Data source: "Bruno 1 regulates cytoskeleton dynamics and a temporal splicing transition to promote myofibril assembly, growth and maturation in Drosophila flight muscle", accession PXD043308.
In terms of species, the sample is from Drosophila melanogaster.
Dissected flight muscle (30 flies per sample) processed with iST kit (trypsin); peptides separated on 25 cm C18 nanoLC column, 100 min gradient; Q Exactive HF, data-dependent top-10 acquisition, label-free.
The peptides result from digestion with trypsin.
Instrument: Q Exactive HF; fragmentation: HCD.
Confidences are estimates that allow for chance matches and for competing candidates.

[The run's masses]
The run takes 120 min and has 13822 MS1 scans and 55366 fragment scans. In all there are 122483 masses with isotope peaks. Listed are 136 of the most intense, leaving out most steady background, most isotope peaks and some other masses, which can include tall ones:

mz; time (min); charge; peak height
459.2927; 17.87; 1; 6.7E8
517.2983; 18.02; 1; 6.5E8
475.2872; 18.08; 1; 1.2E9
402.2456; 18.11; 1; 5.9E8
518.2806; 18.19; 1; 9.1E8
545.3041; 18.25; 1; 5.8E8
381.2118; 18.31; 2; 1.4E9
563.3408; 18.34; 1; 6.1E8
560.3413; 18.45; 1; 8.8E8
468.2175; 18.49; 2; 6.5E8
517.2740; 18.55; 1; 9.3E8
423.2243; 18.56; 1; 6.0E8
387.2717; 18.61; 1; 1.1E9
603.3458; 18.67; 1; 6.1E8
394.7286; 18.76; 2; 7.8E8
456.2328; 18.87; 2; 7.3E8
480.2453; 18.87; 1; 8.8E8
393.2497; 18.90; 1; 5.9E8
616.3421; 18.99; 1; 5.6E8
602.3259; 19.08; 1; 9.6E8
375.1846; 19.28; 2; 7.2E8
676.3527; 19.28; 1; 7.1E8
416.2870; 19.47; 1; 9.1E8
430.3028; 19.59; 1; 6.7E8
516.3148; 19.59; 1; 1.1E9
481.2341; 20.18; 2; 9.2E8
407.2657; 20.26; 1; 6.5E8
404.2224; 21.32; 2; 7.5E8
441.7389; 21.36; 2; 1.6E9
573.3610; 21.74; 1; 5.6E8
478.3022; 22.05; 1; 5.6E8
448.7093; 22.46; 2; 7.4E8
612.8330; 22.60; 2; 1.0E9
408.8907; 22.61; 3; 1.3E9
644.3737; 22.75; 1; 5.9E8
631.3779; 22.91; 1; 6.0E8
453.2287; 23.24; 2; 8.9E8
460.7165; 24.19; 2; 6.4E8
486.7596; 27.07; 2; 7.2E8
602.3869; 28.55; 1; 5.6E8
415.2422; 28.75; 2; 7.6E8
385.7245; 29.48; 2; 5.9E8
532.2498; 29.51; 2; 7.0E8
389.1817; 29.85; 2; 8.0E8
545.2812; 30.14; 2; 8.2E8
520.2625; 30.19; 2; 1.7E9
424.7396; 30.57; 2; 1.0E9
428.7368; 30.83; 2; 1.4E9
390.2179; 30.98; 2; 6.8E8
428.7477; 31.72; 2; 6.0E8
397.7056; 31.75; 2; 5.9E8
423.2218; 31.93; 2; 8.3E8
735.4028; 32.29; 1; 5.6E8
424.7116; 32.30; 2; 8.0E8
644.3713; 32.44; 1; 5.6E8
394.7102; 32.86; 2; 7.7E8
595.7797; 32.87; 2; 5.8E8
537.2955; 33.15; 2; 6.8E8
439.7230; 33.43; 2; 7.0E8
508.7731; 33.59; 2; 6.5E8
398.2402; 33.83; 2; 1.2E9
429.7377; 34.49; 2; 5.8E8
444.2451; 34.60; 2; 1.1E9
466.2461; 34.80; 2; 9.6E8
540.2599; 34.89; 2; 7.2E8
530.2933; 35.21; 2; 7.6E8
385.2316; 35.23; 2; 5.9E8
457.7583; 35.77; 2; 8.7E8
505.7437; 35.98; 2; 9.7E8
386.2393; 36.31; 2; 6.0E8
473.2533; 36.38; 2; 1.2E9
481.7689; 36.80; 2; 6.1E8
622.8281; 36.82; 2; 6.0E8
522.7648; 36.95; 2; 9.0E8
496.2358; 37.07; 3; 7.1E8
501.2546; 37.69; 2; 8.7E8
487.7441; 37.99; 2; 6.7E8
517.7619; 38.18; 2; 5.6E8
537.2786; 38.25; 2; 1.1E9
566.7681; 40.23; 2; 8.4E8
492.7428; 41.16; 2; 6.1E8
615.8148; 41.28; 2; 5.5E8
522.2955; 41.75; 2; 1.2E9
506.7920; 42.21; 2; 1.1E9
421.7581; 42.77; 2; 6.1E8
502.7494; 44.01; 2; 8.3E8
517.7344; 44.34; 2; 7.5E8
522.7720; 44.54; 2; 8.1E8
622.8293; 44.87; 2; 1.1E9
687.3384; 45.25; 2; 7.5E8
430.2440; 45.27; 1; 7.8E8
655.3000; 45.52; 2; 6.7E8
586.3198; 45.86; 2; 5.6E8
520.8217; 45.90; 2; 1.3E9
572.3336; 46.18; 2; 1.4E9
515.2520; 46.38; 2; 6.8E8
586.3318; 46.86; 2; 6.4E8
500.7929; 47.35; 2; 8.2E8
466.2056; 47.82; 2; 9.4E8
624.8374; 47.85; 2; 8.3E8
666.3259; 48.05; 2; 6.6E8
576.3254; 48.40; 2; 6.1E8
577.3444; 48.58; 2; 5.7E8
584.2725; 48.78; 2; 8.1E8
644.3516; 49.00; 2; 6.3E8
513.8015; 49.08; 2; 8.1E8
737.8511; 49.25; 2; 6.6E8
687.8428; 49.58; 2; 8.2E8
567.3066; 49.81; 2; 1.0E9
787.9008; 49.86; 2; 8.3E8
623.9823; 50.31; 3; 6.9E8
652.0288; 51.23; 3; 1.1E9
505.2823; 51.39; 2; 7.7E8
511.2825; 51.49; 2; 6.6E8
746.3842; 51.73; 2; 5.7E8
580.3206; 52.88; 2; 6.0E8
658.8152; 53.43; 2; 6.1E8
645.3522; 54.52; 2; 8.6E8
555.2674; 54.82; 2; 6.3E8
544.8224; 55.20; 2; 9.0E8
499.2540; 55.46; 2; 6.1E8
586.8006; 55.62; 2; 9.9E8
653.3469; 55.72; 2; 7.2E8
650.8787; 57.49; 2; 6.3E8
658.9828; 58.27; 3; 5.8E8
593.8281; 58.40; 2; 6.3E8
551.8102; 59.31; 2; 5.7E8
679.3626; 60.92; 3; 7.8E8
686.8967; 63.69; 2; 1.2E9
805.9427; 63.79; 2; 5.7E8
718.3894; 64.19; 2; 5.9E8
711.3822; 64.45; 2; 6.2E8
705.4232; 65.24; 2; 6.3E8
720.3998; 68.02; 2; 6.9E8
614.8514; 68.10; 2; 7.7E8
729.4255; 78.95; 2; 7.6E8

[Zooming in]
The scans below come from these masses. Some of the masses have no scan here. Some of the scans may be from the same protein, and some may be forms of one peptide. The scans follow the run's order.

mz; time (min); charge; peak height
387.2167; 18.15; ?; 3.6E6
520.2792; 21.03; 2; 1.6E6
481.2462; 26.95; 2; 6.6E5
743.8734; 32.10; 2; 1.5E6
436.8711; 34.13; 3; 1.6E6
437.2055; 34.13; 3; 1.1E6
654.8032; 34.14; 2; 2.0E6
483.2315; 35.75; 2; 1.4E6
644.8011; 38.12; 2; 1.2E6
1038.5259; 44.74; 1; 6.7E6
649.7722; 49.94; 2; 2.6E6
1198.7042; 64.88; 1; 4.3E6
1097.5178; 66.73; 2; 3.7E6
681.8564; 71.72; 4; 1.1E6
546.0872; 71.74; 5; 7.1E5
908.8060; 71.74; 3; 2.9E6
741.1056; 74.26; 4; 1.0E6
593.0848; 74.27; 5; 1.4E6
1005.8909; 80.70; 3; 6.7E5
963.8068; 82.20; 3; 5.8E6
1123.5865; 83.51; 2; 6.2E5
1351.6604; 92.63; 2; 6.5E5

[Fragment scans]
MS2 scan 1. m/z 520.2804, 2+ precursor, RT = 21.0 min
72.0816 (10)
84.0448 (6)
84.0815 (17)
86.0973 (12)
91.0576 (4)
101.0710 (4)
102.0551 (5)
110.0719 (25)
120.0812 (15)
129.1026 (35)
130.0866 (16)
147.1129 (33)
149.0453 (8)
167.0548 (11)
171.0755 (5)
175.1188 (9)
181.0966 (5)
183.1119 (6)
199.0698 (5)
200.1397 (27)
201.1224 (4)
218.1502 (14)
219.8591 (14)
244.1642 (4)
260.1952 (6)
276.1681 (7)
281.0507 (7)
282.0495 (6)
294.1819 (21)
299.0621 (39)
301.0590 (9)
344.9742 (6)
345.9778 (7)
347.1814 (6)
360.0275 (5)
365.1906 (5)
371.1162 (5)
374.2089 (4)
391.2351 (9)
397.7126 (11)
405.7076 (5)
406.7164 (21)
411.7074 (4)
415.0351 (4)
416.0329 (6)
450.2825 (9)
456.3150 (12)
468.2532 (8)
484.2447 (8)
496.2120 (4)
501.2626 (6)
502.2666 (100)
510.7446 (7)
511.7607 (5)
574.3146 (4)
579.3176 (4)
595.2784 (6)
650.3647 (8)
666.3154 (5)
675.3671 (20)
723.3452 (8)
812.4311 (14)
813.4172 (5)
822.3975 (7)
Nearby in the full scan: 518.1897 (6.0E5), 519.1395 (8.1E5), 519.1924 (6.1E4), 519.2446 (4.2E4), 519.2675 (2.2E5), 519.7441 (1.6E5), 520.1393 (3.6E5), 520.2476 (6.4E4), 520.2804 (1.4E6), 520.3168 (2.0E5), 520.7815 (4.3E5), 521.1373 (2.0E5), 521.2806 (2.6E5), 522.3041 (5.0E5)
Peaks accounted for: y1 at 147.1129; y2 at 218.1502; y5 at 574.3146; y6 at 675.3671; y7 at 812.4311; y7^2 at 406.7164; b3 at 365.1906; b5 at 595.2784; b6 at 723.3452; b7 at 822.3975; b7^2 at 411.7074; y1-H2O at 129.1026; y1-NH3 at 130.0866; y2-NH3 at 201.1224; y7-H2O^2 at 397.7126; b3-H2O at 347.1814; a2 at 200.1397; precursor-NH3^2 at 511.7607; internal HTEQ at 496.2120; immonium V at 72.0816; immonium E-H2O at 84.0448; immonium K-NH3 at 84.0815; immonium L/I at 86.0973; immonium Q at 101.0710; immonium E at 102.0551; immonium H at 110.0719
Rank 1: NLHTEQVAK, probability 0.99

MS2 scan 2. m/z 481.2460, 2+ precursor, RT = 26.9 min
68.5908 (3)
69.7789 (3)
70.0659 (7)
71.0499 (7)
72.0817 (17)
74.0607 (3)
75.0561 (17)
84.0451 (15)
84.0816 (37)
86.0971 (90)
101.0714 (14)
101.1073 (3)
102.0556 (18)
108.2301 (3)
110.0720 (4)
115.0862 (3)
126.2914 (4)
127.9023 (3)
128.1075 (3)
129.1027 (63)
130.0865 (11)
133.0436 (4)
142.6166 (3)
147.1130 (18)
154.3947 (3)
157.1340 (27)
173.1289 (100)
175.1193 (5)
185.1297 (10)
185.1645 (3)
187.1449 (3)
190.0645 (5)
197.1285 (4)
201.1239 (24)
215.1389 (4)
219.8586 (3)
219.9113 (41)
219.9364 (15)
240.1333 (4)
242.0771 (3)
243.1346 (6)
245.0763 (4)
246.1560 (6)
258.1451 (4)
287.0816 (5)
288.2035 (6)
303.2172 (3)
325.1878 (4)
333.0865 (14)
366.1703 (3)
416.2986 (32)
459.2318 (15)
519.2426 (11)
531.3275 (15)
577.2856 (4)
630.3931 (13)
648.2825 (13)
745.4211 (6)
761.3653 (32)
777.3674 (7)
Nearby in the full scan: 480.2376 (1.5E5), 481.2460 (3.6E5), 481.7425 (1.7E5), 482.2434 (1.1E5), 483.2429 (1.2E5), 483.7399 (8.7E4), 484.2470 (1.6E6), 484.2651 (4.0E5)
Peaks accounted for: y1 at 147.1130; y4 at 519.2426; y5 at 648.2825; y6 at 761.3653; b2 at 201.1239; y1-H2O at 129.1027; y1-NH3 at 130.0865; y2-H2O at 258.1451; a1 at 74.0607; a2 at 173.1289; internal LE-CO at 215.1389; internal LE at 243.1346; immonium V at 72.0817; immonium E-H2O at 84.0451; immonium K-NH3 at 84.0816; immonium L/I at 86.0971; immonium K at 101.1073; immonium E at 102.0556
Rank 1: TVLEENEK, probability 0.95

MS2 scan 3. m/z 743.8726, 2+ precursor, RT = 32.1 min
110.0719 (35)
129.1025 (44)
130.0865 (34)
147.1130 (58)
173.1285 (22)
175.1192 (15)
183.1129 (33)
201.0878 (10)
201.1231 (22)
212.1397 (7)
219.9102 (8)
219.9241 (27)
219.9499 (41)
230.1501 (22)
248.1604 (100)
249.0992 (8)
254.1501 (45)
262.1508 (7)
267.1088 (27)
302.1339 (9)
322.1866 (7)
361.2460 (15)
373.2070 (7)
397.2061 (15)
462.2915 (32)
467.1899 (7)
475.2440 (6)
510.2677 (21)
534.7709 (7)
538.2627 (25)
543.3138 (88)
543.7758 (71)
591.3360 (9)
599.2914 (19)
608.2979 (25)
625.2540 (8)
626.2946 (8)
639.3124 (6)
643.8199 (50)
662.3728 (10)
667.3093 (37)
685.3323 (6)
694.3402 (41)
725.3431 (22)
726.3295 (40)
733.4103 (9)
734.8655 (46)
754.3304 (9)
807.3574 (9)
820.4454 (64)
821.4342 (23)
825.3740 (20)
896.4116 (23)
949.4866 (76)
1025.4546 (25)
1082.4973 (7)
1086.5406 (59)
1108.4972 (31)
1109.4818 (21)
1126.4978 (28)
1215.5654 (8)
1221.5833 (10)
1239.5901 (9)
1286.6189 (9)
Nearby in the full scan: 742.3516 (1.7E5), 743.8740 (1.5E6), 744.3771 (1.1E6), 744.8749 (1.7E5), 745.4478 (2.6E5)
Peaks accounted for: y1 at 147.1130; y2 at 248.1604; y3 at 361.2460; y4 at 462.2915; y5 at 591.3360; y6 at 662.3728; y7 at 733.4103; y8 at 820.4454; y9 at 949.4866; y9^2 at 475.2440; y10 at 1086.5406; y10^2 at 543.7758; y11^2 at 608.2979; y12 at 1286.6189; y12^2 at 643.8199; y13^2 at 694.3402; b2 at 201.1231; b5 at 538.2627; b6 at 667.3093; b7 at 754.3304; b8 at 825.3740; b9 at 896.4116; b10 at 1025.4546; b11 at 1126.4978; b12 at 1239.5901; y1-H2O at 129.1025; y1-NH3 at 130.0865; y2-H2O at 230.1501; y10-H2O^2 at 534.7709; y11-H2O^2 at 599.2914; y13-H2O^2 at 685.3323; b2-H2O at 183.1129; b3-H2O at 254.1501; b8-H2O at 807.3574; b11-H2O at 1108.4972; b12-H2O at 1221.5833; a2 at 173.1285; a5 at 510.2677; a6 at 639.3124; precursor-H2O^2 at 734.8655; internal AE at 201.0878; internal EH-H2O at 249.0992; internal EH at 267.1088; internal TAE at 302.1339; internal AEHE at 467.1899; immonium H at 110.0719
Rank 1: VTAEHESAAETLTK, probability 0.99

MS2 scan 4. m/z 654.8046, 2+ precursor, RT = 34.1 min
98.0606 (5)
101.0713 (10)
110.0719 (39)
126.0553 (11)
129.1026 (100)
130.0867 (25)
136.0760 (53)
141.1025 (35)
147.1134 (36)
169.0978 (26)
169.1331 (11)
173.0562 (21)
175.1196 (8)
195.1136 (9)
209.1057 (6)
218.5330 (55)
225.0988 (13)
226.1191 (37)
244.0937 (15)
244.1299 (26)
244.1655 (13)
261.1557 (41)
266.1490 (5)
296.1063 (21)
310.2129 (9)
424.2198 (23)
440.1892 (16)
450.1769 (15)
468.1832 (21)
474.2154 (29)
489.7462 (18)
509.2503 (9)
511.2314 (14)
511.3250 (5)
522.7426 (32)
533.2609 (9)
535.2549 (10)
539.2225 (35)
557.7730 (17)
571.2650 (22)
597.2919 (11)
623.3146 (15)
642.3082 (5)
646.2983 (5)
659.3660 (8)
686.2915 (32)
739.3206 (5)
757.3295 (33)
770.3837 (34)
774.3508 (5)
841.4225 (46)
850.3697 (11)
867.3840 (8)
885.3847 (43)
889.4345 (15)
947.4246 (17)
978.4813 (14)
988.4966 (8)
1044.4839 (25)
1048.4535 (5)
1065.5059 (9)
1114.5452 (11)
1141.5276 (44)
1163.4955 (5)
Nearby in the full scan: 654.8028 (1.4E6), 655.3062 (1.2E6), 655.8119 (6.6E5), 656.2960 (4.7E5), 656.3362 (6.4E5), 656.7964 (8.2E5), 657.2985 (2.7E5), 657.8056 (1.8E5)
Peaks accounted for: y1 at 147.1134; y2 at 261.1557; y3 at 424.2198; y5 at 623.3146; y6 at 770.3837; y7 at 841.4225; y8 at 978.4813; y8^2 at 489.7462; y9 at 1065.5059; y9^2 at 533.2609; y11^2 at 597.2919; b2 at 173.0562; b3 at 244.0937; b5 at 468.1832; b6 at 539.2225; b7 at 686.2915; b8 at 757.3295; b9 at 885.3847; b10 at 1048.4535; y1-H2O at 129.1026; y1-NH3 at 130.0867; y2-NH3 at 244.1299; y4-NH3 at 535.2549; b5-H2O at 450.1769; b8-H2O at 739.3206; b9-H2O at 867.3840; a5 at 440.1892; a6 at 511.2314; internal HA at 209.1057; internal SH at 225.0988; immonium Q at 101.0713; immonium H at 110.0719; immonium Y at 136.0760
Rank 1: DGASHAFAQYNK, probability 0.99

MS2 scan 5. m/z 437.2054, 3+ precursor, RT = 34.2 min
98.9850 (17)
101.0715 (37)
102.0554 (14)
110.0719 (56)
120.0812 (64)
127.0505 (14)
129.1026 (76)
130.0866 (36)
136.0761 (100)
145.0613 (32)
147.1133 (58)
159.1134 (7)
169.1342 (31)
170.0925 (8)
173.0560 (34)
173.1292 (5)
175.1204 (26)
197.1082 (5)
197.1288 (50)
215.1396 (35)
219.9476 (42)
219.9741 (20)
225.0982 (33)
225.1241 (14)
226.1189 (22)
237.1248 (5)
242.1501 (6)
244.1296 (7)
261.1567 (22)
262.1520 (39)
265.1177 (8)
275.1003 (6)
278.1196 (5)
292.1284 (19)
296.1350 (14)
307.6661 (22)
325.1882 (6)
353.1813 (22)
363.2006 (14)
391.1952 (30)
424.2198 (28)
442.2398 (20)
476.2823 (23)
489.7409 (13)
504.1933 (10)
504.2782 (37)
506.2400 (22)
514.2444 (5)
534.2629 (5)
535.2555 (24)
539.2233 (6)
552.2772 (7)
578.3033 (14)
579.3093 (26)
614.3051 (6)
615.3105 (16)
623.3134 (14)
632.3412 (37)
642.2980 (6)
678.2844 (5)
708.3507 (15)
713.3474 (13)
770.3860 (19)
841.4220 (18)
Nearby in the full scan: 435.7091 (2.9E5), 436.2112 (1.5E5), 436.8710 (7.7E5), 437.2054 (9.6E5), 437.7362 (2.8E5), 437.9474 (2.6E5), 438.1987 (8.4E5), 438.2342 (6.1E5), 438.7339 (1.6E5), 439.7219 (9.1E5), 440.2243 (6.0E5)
Peaks accounted for: y1 at 147.1133; y2 at 261.1567; y3 at 424.2198; y4 at 552.2772; y5 at 623.3134; y6 at 770.3860; y7 at 841.4220; y8^2 at 489.7409; b2 at 173.0560; b6 at 539.2233; y1-H2O at 129.1026; y1-NH3 at 130.0866; y2-NH3 at 244.1296; y4-NH3 at 535.2555; a2 at 145.0613; internal ASH at 296.1350; immonium Q at 101.0715; immonium H at 110.0719; immonium F at 120.0812; immonium Y at 136.0761
Rank 1: DGASHAFAQYNK picked at isotope +1, probability 0.99

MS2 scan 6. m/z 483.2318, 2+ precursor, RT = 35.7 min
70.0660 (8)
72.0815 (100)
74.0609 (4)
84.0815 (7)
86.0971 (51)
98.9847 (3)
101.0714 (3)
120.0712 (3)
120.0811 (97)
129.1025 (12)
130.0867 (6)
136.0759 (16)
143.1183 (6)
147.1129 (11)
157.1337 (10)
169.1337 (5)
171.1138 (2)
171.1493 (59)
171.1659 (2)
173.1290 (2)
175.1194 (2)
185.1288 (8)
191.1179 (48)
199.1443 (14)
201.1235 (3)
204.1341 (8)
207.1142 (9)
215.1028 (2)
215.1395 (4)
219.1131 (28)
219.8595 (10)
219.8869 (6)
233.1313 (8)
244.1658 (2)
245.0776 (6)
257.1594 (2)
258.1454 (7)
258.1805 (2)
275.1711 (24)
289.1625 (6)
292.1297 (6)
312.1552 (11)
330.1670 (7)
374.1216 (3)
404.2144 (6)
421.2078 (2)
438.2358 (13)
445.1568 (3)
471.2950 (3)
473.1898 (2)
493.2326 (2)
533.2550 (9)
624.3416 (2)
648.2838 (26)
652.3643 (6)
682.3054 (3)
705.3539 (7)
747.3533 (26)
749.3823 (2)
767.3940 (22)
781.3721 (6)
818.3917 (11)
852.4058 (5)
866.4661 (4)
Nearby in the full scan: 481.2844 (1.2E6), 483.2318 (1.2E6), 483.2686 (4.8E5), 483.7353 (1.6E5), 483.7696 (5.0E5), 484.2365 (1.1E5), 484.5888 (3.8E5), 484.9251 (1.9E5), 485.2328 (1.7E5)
Peaks accounted for: y1 at 147.1129; y2 at 204.1341; y3 at 275.1711; y4 at 404.2144; y5 at 533.2550; y6 at 648.2838; y7 at 747.3533; y8 at 818.3917; b2 at 219.1131; y1-H2O at 129.1025; y1-NH3 at 130.0867; y3-H2O at 257.1594; y3-NH3 at 258.1454; a2 at 191.1179; internal AV-CO at 143.1183; internal AV at 171.1138; internal VD at 215.1028; internal DE at 245.0776; internal DEE at 374.1216; internal DEEA at 445.1568; internal VDEE at 473.1898; immonium V at 72.0815; immonium K-NH3 at 84.0815; immonium F at 120.0811
Rank 1: FAVDEEAGK, probability 0.99
Likely co-fragmented peptide: VVDTLYQK, 2+, precursor 483.27. Ions: b2 at 199.1443; y3 at 438.2358; y5 at 652.3643; y6 at 767.3940; y7 at 866.4661

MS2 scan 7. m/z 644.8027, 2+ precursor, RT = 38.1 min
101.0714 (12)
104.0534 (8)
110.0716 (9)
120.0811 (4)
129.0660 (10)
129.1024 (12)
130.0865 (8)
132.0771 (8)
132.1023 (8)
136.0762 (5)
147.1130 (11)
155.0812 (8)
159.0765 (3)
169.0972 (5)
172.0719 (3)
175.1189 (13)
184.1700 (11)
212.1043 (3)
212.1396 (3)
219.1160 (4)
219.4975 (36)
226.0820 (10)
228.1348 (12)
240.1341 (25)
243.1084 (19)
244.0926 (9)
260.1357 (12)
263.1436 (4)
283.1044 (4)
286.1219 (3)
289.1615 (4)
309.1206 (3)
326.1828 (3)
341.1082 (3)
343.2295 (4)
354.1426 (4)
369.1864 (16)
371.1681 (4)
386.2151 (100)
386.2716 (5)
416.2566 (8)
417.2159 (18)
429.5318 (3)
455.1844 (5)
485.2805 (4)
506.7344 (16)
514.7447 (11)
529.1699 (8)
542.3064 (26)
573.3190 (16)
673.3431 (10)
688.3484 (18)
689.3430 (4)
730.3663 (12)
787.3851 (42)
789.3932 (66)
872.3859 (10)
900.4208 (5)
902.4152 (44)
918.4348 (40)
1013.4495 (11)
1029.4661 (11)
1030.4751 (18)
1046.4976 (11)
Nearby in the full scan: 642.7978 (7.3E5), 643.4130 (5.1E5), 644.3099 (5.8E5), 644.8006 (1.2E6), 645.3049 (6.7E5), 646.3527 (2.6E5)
Peaks accounted for: y1 at 132.1023; y2 at 263.1436; y4 at 417.2159; y5 at 573.3190; y6 at 688.3484; y7 at 789.3932; y8 at 918.4348; y9 at 1046.4976; b2 at 129.0660; b3 at 243.1084; b4 at 371.1681; b8 at 872.3859; y8-H2O at 900.4208; y9-NH3 at 1029.4661; y9-H2O^2 at 514.7447; b3-NH3 at 226.0820; b4-NH3 at 354.1426; a2 at 101.0714; internal PGM at 286.1219; internal DRP at 369.1864; immonium M at 104.0534
Rank 1: AGNQETDRPGML, probability 0.99

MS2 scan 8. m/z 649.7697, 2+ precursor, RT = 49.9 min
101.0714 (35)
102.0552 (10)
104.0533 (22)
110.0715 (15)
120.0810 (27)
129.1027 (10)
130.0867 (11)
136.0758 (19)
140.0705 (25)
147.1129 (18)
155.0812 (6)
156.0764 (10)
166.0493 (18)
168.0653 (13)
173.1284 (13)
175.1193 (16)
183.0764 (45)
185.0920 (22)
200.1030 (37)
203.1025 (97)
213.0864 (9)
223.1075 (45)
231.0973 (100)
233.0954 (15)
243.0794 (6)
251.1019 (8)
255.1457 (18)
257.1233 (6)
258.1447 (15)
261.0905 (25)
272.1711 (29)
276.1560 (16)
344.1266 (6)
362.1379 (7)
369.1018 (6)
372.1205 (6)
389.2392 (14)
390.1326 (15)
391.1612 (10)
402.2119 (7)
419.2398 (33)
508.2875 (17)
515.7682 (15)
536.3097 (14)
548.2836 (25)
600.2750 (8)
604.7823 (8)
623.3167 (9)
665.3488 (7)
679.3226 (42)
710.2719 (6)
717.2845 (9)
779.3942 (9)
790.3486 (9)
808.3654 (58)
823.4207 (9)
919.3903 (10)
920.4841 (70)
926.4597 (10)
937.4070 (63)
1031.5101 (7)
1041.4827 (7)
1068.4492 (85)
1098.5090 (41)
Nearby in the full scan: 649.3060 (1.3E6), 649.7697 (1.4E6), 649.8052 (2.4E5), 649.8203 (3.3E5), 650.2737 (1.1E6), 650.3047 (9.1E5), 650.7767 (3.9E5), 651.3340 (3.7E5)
Peaks accounted for: y1 at 175.1193; y2 at 272.1711; y3 at 419.2398; y4 at 548.2836; y5 at 679.3226; y6 at 808.3654; y7 at 937.4070; y8 at 1068.4492; b2 at 231.0973; b3 at 362.1379; y2-NH3 at 255.1457; y3-NH3 at 402.2119; y6-H2O at 790.3486; y7-H2O at 919.3903; b2-H2O at 213.0864; b3-H2O at 344.1266; a2 at 203.1025; internal EM-CO at 233.0954; internal EM-H2O at 243.0794; internal EM at 261.0905; internal EME-H2O at 372.1205; internal EME at 390.1326; immonium E at 102.0552; immonium M at 104.0533; immonium F at 120.0810
Rank 1: TEMEEMEFPR, probability 0.90
Likely co-fragmented peptide: AQGDFNEFIEK, 2+, precursor 649.31. Ions: y1 at 147.1129; b2 at 200.1030; b3 at 257.1233; y2 at 276.1560; y3 at 389.2392; y4 at 536.3097; y5 at 665.3488; y6 at 779.3942; y7 at 926.4597; y8 at 1041.4827; y9 at 1098.5090

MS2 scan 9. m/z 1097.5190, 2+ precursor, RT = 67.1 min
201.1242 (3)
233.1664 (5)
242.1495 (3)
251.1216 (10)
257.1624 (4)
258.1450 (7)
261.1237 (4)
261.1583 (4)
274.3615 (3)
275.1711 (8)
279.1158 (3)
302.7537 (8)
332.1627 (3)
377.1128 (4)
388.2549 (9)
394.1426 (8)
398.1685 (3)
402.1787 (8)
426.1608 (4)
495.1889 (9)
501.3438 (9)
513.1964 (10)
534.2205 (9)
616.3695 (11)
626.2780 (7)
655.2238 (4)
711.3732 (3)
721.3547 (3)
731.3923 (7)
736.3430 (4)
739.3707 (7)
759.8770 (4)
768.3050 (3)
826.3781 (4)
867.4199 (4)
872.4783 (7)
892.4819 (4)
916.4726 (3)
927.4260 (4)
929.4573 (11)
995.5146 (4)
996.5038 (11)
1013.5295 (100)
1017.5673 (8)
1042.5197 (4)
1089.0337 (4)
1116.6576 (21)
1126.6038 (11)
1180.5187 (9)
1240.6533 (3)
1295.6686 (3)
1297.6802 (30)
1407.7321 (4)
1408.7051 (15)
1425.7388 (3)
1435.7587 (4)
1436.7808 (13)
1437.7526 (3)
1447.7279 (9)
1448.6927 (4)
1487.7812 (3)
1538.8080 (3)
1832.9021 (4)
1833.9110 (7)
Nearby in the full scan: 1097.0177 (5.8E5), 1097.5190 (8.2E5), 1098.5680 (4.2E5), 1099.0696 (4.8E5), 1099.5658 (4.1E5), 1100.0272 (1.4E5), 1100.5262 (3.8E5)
Peaks accounted for: y2 at 275.1711; y3 at 388.2549; y4 at 501.3438; y5 at 616.3695; y6 at 731.3923; y8 at 916.4726; y9 at 1013.5295; y10 at 1126.6038; y11 at 1240.6533; y12 at 1297.6802; y13 at 1425.7388; y14 at 1538.8080; b2 at 279.1158; b3 at 394.1426; b4 at 495.1889; b5 at 655.2238; b6 at 768.3050; b10 at 1180.5187; y2-H2O at 257.1624; y2-NH3 at 258.1450; y9-H2O at 995.5146; y9-NH3 at 996.5038; y13-H2O at 1407.7321; y13-NH3 at 1408.7051; a2 at 251.1216; internal LQ at 242.1495; internal DTC[Carbamidomethyl] at 377.1128; internal PNAD at 398.1685; internal C[Carbamidomethyl]LQ at 402.1787; internal PNADD at 513.1964; internal PNADDL at 626.2780
Rank 1: MFDTC[Carbamidomethyl]LQGNIPNADDLLQK picked at isotope +1, probability 0.99

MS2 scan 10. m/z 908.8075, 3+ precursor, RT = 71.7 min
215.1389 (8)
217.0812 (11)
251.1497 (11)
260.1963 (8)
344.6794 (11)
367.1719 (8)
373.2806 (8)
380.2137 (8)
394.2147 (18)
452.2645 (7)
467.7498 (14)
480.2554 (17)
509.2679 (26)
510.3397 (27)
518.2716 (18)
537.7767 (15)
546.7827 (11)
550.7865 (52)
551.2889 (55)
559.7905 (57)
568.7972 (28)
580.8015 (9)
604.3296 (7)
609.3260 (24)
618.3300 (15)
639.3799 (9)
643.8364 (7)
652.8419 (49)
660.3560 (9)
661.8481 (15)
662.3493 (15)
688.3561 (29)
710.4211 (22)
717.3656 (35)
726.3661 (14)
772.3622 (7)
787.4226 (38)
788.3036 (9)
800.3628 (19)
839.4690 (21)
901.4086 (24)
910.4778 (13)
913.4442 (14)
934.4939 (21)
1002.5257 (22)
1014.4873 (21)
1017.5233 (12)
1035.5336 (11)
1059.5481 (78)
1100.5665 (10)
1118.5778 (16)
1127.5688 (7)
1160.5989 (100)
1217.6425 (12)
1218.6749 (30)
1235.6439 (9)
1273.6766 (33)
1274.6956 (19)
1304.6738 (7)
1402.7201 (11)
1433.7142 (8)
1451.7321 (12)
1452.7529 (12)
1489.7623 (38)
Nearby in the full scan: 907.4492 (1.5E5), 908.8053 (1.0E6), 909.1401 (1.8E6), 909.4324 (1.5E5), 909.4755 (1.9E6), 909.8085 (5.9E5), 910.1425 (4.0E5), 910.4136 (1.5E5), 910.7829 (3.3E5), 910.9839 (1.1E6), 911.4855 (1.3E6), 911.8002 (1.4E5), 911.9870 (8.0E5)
Peaks accounted for: y2 at 260.1963; y3 at 373.2806; y4 at 510.3397; y5 at 639.3799; y6 at 710.4211; y7 at 839.4690; y8 at 1002.5257; y9 at 1059.5481; y10 at 1160.5989; y10^2 at 580.8015; y11 at 1273.6766; y12 at 1402.7201; y13 at 1489.7623; b4 at 367.1719; b5 at 480.2554; b6 at 551.2889; b7 at 688.3561; b7^2 at 344.6794; b8 at 787.4226; b8^2 at 394.2147; b9 at 934.4939; b9^2 at 467.7498; b10 at 1035.5336; b10^2 at 518.2716; b11^2 at 568.7972; b12 at 1235.6439; b12^2 at 618.3300; b13^2 at 661.8481; b14 at 1451.7321; b14^2 at 726.3661; b10-H2O at 1017.5233; b10-H2O^2 at 509.2679; b11-H2O at 1118.5778; b11-H2O^2 at 559.7905; b12-H2O at 1217.6425; b12-H2O^2 at 609.3260; b13-H2O at 1304.6738; b13-H2O^2 at 652.8419; b14-H2O at 1433.7142; b14-H2O^2 at 717.3656; a5 at 452.2645; a7 at 660.3560; internal IT at 215.1389; internal SE at 217.0812; internal HL at 251.1497; b13^2 isotope at 662.3493
Rank 1: GATHLAHVFTTVSEITGYEAEHLLK, probability 0.99

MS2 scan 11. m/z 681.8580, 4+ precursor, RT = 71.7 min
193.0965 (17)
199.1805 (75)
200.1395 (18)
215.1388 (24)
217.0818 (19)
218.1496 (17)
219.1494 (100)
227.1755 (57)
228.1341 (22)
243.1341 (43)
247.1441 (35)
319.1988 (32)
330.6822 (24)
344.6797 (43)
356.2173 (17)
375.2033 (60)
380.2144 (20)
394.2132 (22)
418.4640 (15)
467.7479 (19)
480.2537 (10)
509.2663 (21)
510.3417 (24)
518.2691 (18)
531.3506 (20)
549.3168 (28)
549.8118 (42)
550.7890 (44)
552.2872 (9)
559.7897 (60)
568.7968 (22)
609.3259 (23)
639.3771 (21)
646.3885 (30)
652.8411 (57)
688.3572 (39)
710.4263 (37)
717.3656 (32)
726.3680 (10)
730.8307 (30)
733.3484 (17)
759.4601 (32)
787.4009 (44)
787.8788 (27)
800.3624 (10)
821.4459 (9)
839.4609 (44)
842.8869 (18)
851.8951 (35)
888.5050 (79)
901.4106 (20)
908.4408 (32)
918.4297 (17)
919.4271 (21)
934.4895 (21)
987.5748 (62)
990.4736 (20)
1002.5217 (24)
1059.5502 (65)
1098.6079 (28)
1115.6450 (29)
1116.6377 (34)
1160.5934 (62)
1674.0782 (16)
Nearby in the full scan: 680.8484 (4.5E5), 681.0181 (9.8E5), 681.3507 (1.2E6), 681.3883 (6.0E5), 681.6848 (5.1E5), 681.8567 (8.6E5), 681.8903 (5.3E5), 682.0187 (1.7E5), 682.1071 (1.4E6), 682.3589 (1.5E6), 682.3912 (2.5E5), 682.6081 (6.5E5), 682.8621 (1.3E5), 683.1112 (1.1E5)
Same neutral mass as scan 10, in a different charge state and at about the same time. The peaks in common include scan 10's b14^2, y4, y5, y6, y7, y8, y9 and y10.
Peaks accounted for: y4 at 510.3417; y5 at 639.3771; y6 at 710.4263; y7 at 839.4609; y8 at 1002.5217; y9 at 1059.5502; y10 at 1160.5934; b5 at 480.2537; b7 at 688.3572; b7^2 at 344.6797; b8^2 at 394.2132; b9 at 934.4895; b9^2 at 467.7479; b10^2 at 518.2691; b11^2 at 568.7968; b14^2 at 726.3680; y7-H2O at 821.4459; b10-H2O^2 at 509.2663; b11-H2O^2 at 559.7897; b12-H2O^2 at 609.3259; b13-H2O^2 at 652.8411; b14-H2O^2 at 717.3656
Rank 1: GATHLAHVFTTVSEITGYEAEHLLK, probability 0.99

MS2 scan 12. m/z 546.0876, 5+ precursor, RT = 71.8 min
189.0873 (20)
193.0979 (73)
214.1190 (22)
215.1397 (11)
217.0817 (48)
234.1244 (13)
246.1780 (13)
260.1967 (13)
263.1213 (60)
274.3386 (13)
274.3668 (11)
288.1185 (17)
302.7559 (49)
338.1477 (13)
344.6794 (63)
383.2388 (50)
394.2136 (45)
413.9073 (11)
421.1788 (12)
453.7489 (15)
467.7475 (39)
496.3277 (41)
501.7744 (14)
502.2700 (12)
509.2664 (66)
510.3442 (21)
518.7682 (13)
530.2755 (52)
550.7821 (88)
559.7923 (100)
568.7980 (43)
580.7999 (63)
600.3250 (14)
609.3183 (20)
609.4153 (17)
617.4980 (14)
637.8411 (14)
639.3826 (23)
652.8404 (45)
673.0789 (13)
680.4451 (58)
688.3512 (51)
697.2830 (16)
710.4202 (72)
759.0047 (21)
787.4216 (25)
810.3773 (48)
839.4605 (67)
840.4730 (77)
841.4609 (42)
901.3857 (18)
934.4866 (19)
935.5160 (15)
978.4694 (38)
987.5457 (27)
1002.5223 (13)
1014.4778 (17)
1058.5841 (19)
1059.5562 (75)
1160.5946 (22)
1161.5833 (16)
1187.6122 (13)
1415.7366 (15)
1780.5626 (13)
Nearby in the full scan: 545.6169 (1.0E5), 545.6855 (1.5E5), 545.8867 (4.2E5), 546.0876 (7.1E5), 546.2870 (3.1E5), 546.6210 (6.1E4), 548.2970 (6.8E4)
Peaks accounted for: y2 at 260.1967; y4 at 510.3442; y5 at 639.3826; y6 at 710.4202; y7 at 839.4605; y8 at 1002.5223; y9 at 1059.5562; y9^2 at 530.2755; y10 at 1160.5946; y10^2 at 580.7999; b7 at 688.3512; b7^2 at 344.6794; b8 at 787.4216; b8^2 at 394.2136; b9 at 934.4866; b9^2 at 467.7475; b11^2 at 568.7980; b10-H2O^2 at 509.2664; b11-H2O^2 at 559.7923; b12-H2O^2 at 609.3183; b13-H2O^2 at 652.8404; internal SE-CO at 189.0873; internal IT at 215.1397; internal SE at 217.0817; internal AEH at 338.1477
Rank 1: GATHLAHVFTTVSEITGYEAEHLLK picked at isotope +2, probability 0.99

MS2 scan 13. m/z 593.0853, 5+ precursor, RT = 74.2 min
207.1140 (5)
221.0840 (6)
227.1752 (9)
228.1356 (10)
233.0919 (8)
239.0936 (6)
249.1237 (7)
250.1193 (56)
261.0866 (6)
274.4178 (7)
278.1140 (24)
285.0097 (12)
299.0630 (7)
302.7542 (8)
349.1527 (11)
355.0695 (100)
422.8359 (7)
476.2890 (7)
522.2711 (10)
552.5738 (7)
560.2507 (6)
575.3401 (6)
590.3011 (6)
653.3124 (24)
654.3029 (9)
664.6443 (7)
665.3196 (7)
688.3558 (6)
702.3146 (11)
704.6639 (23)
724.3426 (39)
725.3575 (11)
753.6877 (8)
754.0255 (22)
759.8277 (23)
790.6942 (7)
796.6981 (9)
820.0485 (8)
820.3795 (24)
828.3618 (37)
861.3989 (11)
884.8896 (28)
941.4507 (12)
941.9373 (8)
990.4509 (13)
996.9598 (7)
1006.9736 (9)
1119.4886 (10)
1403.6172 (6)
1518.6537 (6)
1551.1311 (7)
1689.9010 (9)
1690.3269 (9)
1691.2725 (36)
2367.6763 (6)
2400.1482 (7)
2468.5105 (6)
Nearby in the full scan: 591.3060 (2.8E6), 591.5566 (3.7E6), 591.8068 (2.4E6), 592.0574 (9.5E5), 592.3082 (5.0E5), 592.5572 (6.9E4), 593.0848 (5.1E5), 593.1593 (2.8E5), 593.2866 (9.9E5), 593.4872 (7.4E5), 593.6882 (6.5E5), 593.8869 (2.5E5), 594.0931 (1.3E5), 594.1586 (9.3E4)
Peaks accounted for: y4 at 522.2711; y5 at 653.3124; y6 at 724.3426; y7 at 861.3989; y8 at 990.4509; y9 at 1119.4886; y9^2 at 560.2507; y11 at 1403.6172; y11^2 at 702.3146; y12 at 1518.6537; y12^2 at 759.8277; y13^2 at 828.3618; y13^3 at 552.5738; y14^2 at 884.8896; y15^2 at 941.4507; y20^3 at 820.0485; b2 at 227.1752; y16-NH3^2 at 996.9598; internal NYA at 349.1527; y20^3 isotope at 820.3795
Rank 1: LINYAEFTQLLHDFHEEHAMEAFR, probability 0.99

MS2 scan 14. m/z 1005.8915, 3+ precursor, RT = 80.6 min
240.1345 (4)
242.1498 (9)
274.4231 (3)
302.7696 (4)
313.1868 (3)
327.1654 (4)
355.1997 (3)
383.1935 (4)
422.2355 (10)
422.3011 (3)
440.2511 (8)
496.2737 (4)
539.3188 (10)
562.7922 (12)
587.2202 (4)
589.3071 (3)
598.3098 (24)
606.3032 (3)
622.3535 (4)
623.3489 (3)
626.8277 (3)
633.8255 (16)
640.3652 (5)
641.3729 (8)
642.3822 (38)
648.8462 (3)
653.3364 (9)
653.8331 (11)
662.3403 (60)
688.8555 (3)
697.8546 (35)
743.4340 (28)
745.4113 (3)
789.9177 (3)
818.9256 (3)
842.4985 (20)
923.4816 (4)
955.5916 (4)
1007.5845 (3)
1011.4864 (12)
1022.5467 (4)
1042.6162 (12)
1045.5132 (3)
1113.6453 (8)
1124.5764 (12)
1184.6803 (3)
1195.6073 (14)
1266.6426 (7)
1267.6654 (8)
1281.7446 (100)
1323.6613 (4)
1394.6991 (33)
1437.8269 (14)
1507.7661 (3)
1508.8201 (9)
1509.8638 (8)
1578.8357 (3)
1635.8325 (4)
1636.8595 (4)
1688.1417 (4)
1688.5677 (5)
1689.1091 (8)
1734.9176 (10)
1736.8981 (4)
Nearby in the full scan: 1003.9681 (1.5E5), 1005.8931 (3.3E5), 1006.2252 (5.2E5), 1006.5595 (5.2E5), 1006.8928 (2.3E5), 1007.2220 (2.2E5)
Peaks accounted for: y6 at 642.3822; y7 at 743.4340; y8 at 842.4985; y9 at 955.5916; y10 at 1042.6162; y11 at 1113.6453; y12 at 1184.6803; y13 at 1281.7446; y13^2 at 641.3729; y15 at 1437.8269; b5 at 587.2202; b9 at 1011.4864; b10 at 1124.5764; b10^2 at 562.7922; b11 at 1195.6073; b11^2 at 598.3098; b12 at 1266.6426; b12^2 at 633.8255; b13 at 1323.6613; b13^2 at 662.3403; b14 at 1394.6991; b14^2 at 697.8546; b15 at 1507.7661; b16 at 1578.8357; b16^2 at 789.9177; b17 at 1635.8325; b18 at 1734.9176; y6-NH3^2 at 313.1868; b11-H2O^2 at 589.3071; b13-H2O^2 at 653.3364; b13-NH3^2 at 653.8331; b14-H2O^2 at 688.8555; b22-NH3^2 at 1022.5467; internal PAA at 240.1345; internal GAI at 242.1498; internal PAAS at 327.1654; internal PADV at 383.1935; internal PAASL at 440.2511; internal PADVI at 496.2737; internal PAASLV at 539.3188
Rank 1: DGYNHPLTLLAAGAIAGVPAASLVTPADVIK, probability 0.99

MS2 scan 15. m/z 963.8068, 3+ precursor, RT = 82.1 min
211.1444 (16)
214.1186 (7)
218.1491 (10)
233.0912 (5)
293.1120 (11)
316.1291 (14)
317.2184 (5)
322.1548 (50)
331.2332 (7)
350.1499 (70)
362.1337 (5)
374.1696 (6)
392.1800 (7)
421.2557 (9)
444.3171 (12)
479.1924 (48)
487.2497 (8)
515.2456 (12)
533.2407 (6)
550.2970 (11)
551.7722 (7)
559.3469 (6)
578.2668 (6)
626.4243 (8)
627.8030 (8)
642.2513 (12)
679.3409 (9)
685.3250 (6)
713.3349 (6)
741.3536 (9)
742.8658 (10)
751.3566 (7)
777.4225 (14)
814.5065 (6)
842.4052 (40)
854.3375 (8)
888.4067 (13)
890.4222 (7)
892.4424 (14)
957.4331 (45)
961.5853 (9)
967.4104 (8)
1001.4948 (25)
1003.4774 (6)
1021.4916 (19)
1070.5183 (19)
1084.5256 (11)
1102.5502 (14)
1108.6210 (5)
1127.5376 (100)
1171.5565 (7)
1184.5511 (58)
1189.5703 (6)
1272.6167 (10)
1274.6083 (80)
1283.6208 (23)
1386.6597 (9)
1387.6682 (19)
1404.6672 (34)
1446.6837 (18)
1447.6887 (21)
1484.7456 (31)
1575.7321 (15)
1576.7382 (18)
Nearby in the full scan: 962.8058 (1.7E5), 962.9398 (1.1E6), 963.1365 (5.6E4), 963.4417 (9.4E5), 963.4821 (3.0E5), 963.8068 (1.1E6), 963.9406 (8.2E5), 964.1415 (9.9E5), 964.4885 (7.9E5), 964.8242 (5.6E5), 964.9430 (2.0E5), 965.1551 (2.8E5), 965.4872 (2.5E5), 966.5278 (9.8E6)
Peaks accounted for: y3 at 421.2557; y4 at 550.2970; y5 at 679.3409; y6 at 842.4052; y7 at 957.4331; y8 at 1070.5183; y9 at 1127.5376; y10 at 1274.6083; y12 at 1484.7456; y12^2 at 742.8658; b4 at 515.2456; b7 at 888.4067; b8 at 1001.4948; b9 at 1102.5502; b9^2 at 551.7722; b10 at 1189.5703; b12 at 1404.6672; b13^2 at 751.3566; b9-H2O at 1084.5256; b10-H2O at 1171.5565; b11-H2O at 1272.6167; b12-H2O at 1386.6597; a4 at 487.2497; internal PL at 211.1444; internal YE at 293.1120; internal PEF at 374.1696; internal IDY at 392.1800; b12-H2O isotope at 1387.6682
Rank 1: MVFHPEFLTSTNPLFGIDYEEFVR picked at isotope +1, probability 0.99

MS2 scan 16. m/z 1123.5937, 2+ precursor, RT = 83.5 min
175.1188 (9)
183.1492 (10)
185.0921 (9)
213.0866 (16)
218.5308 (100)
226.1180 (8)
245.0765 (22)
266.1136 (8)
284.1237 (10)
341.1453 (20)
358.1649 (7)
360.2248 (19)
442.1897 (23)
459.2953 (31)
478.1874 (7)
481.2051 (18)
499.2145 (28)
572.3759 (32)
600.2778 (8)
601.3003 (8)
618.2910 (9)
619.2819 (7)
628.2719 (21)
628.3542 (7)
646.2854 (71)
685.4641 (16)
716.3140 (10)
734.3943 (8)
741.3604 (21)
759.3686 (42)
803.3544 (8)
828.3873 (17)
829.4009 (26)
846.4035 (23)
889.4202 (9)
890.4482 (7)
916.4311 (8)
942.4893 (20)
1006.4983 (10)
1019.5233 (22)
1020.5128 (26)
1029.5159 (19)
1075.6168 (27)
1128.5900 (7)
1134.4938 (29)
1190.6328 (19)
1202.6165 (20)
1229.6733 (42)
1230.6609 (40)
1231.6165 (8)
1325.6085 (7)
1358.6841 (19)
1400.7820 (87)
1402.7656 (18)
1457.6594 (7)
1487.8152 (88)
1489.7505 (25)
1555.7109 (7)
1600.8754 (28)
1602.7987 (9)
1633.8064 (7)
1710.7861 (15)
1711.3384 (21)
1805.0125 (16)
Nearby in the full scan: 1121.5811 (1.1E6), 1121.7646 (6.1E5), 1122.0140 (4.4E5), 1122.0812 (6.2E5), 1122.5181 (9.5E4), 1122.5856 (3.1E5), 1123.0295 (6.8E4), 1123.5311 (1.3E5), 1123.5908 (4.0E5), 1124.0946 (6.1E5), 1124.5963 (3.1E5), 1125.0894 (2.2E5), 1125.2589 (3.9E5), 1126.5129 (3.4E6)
Peaks accounted for: y3 at 360.2248; y4 at 459.2953; y5 at 572.3759; y6 at 685.4641; y9 at 1075.6168; y10 at 1190.6328; y12 at 1400.7820; y13 at 1487.8152; y14 at 1600.8754; y16 at 1805.0125; b2 at 213.0866; b3 at 284.1237; b4 at 341.1453; b5 at 442.1897; b6 at 499.2145; b7 at 646.2854; b8 at 759.3686; b9 at 846.4035; b3-H2O at 266.1136; b6-H2O at 481.2051; b7-H2O at 628.2719; b8-H2O at 741.3604; b9-H2O at 828.3873; a2 at 185.0921; a7 at 618.2910; internal PAG at 226.1180; internal PLDFQ at 601.3003
Rank 1: DPAGTGFISPLDFQDIIVNVK, probability 0.99

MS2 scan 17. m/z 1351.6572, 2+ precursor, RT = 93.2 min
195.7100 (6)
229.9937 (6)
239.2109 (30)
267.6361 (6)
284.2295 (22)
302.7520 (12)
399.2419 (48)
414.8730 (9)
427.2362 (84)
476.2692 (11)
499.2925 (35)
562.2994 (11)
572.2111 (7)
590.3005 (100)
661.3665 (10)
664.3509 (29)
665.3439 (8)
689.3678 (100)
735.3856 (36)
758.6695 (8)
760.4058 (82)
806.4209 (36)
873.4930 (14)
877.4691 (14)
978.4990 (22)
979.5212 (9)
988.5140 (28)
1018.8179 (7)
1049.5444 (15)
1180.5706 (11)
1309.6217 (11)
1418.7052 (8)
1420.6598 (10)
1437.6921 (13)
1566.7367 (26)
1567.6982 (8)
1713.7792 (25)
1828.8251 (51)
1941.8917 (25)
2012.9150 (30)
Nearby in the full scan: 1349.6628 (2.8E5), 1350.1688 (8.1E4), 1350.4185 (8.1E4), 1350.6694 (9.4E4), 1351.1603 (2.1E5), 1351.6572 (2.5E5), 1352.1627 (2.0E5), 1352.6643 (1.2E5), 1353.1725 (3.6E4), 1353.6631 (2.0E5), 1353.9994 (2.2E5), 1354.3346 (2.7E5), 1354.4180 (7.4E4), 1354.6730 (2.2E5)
Peaks accounted for: no ion series assigned
Rank 1: unassigned

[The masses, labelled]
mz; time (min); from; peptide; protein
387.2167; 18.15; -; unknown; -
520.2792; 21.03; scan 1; NLHTEQVAK; nwk
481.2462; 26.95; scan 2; TVLEENEK; nwk
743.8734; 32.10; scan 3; VTAEHESAAETLTK; nwk
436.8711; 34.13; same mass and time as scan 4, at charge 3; DGASHAFAQYNK; cpa
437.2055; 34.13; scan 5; DGASHAFAQYNK picked at isotope +1; cpa
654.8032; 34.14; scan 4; DGASHAFAQYNK; cpa
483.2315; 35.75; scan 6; FAVDEEAGK; Glys
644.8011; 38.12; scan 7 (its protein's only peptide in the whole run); AGNQETDRPGML; scramb1 (rests on one peptide)
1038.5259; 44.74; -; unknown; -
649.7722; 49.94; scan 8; TEMEEMEFPR; Glys
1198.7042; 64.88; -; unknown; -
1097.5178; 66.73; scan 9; MFDTC[Carbamidomethyl]LQGNIPNADDLLQK picked at isotope +1; Glys
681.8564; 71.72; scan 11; GATHLAHVFTTVSEITGYEAEHLLK; Glys
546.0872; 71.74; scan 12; GATHLAHVFTTVSEITGYEAEHLLK picked at isotope +2; Glys
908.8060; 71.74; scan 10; GATHLAHVFTTVSEITGYEAEHLLK; Glys
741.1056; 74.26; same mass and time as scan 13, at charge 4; LINYAEFTQLLHDFHEEHAMEAFR; Aralar
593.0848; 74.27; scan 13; LINYAEFTQLLHDFHEEHAMEAFR; Aralar
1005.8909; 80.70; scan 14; DGYNHPLTLLAAGAIAGVPAASLVTPADVIK; Aralar
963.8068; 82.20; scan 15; MVFHPEFLTSTNPLFGIDYEEFVR picked at isotope +1; Glys
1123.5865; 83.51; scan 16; DPAGTGFISPLDFQDIIVNVK; Aralar
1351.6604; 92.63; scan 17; unknown; -

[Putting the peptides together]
- Scans 1, 2 and 3: 3 peptides of Protein nervous wreck (nwk, X2JAU8). These scans cover residues 16-24, 92-99 and 319-332 of its 1075 residues.
- Scans 6, 8, 9, 10, 11, 12 and 15: 5 peptides of Glycogen [starch] synthase (Glys, Q9VFC8). These scans cover residues 97-106, 258-266, 278-302, 435-453 and 506-529 of its 709 residues.
- Scans 13, 14 and 16: 3 peptides of Electrogenic aspartate/glutamate antiporter Aralar, mitochondrial (Aralar, Q9VA73). These scans cover residues 163-186, 189-209 and 528-558 of its 695 residues.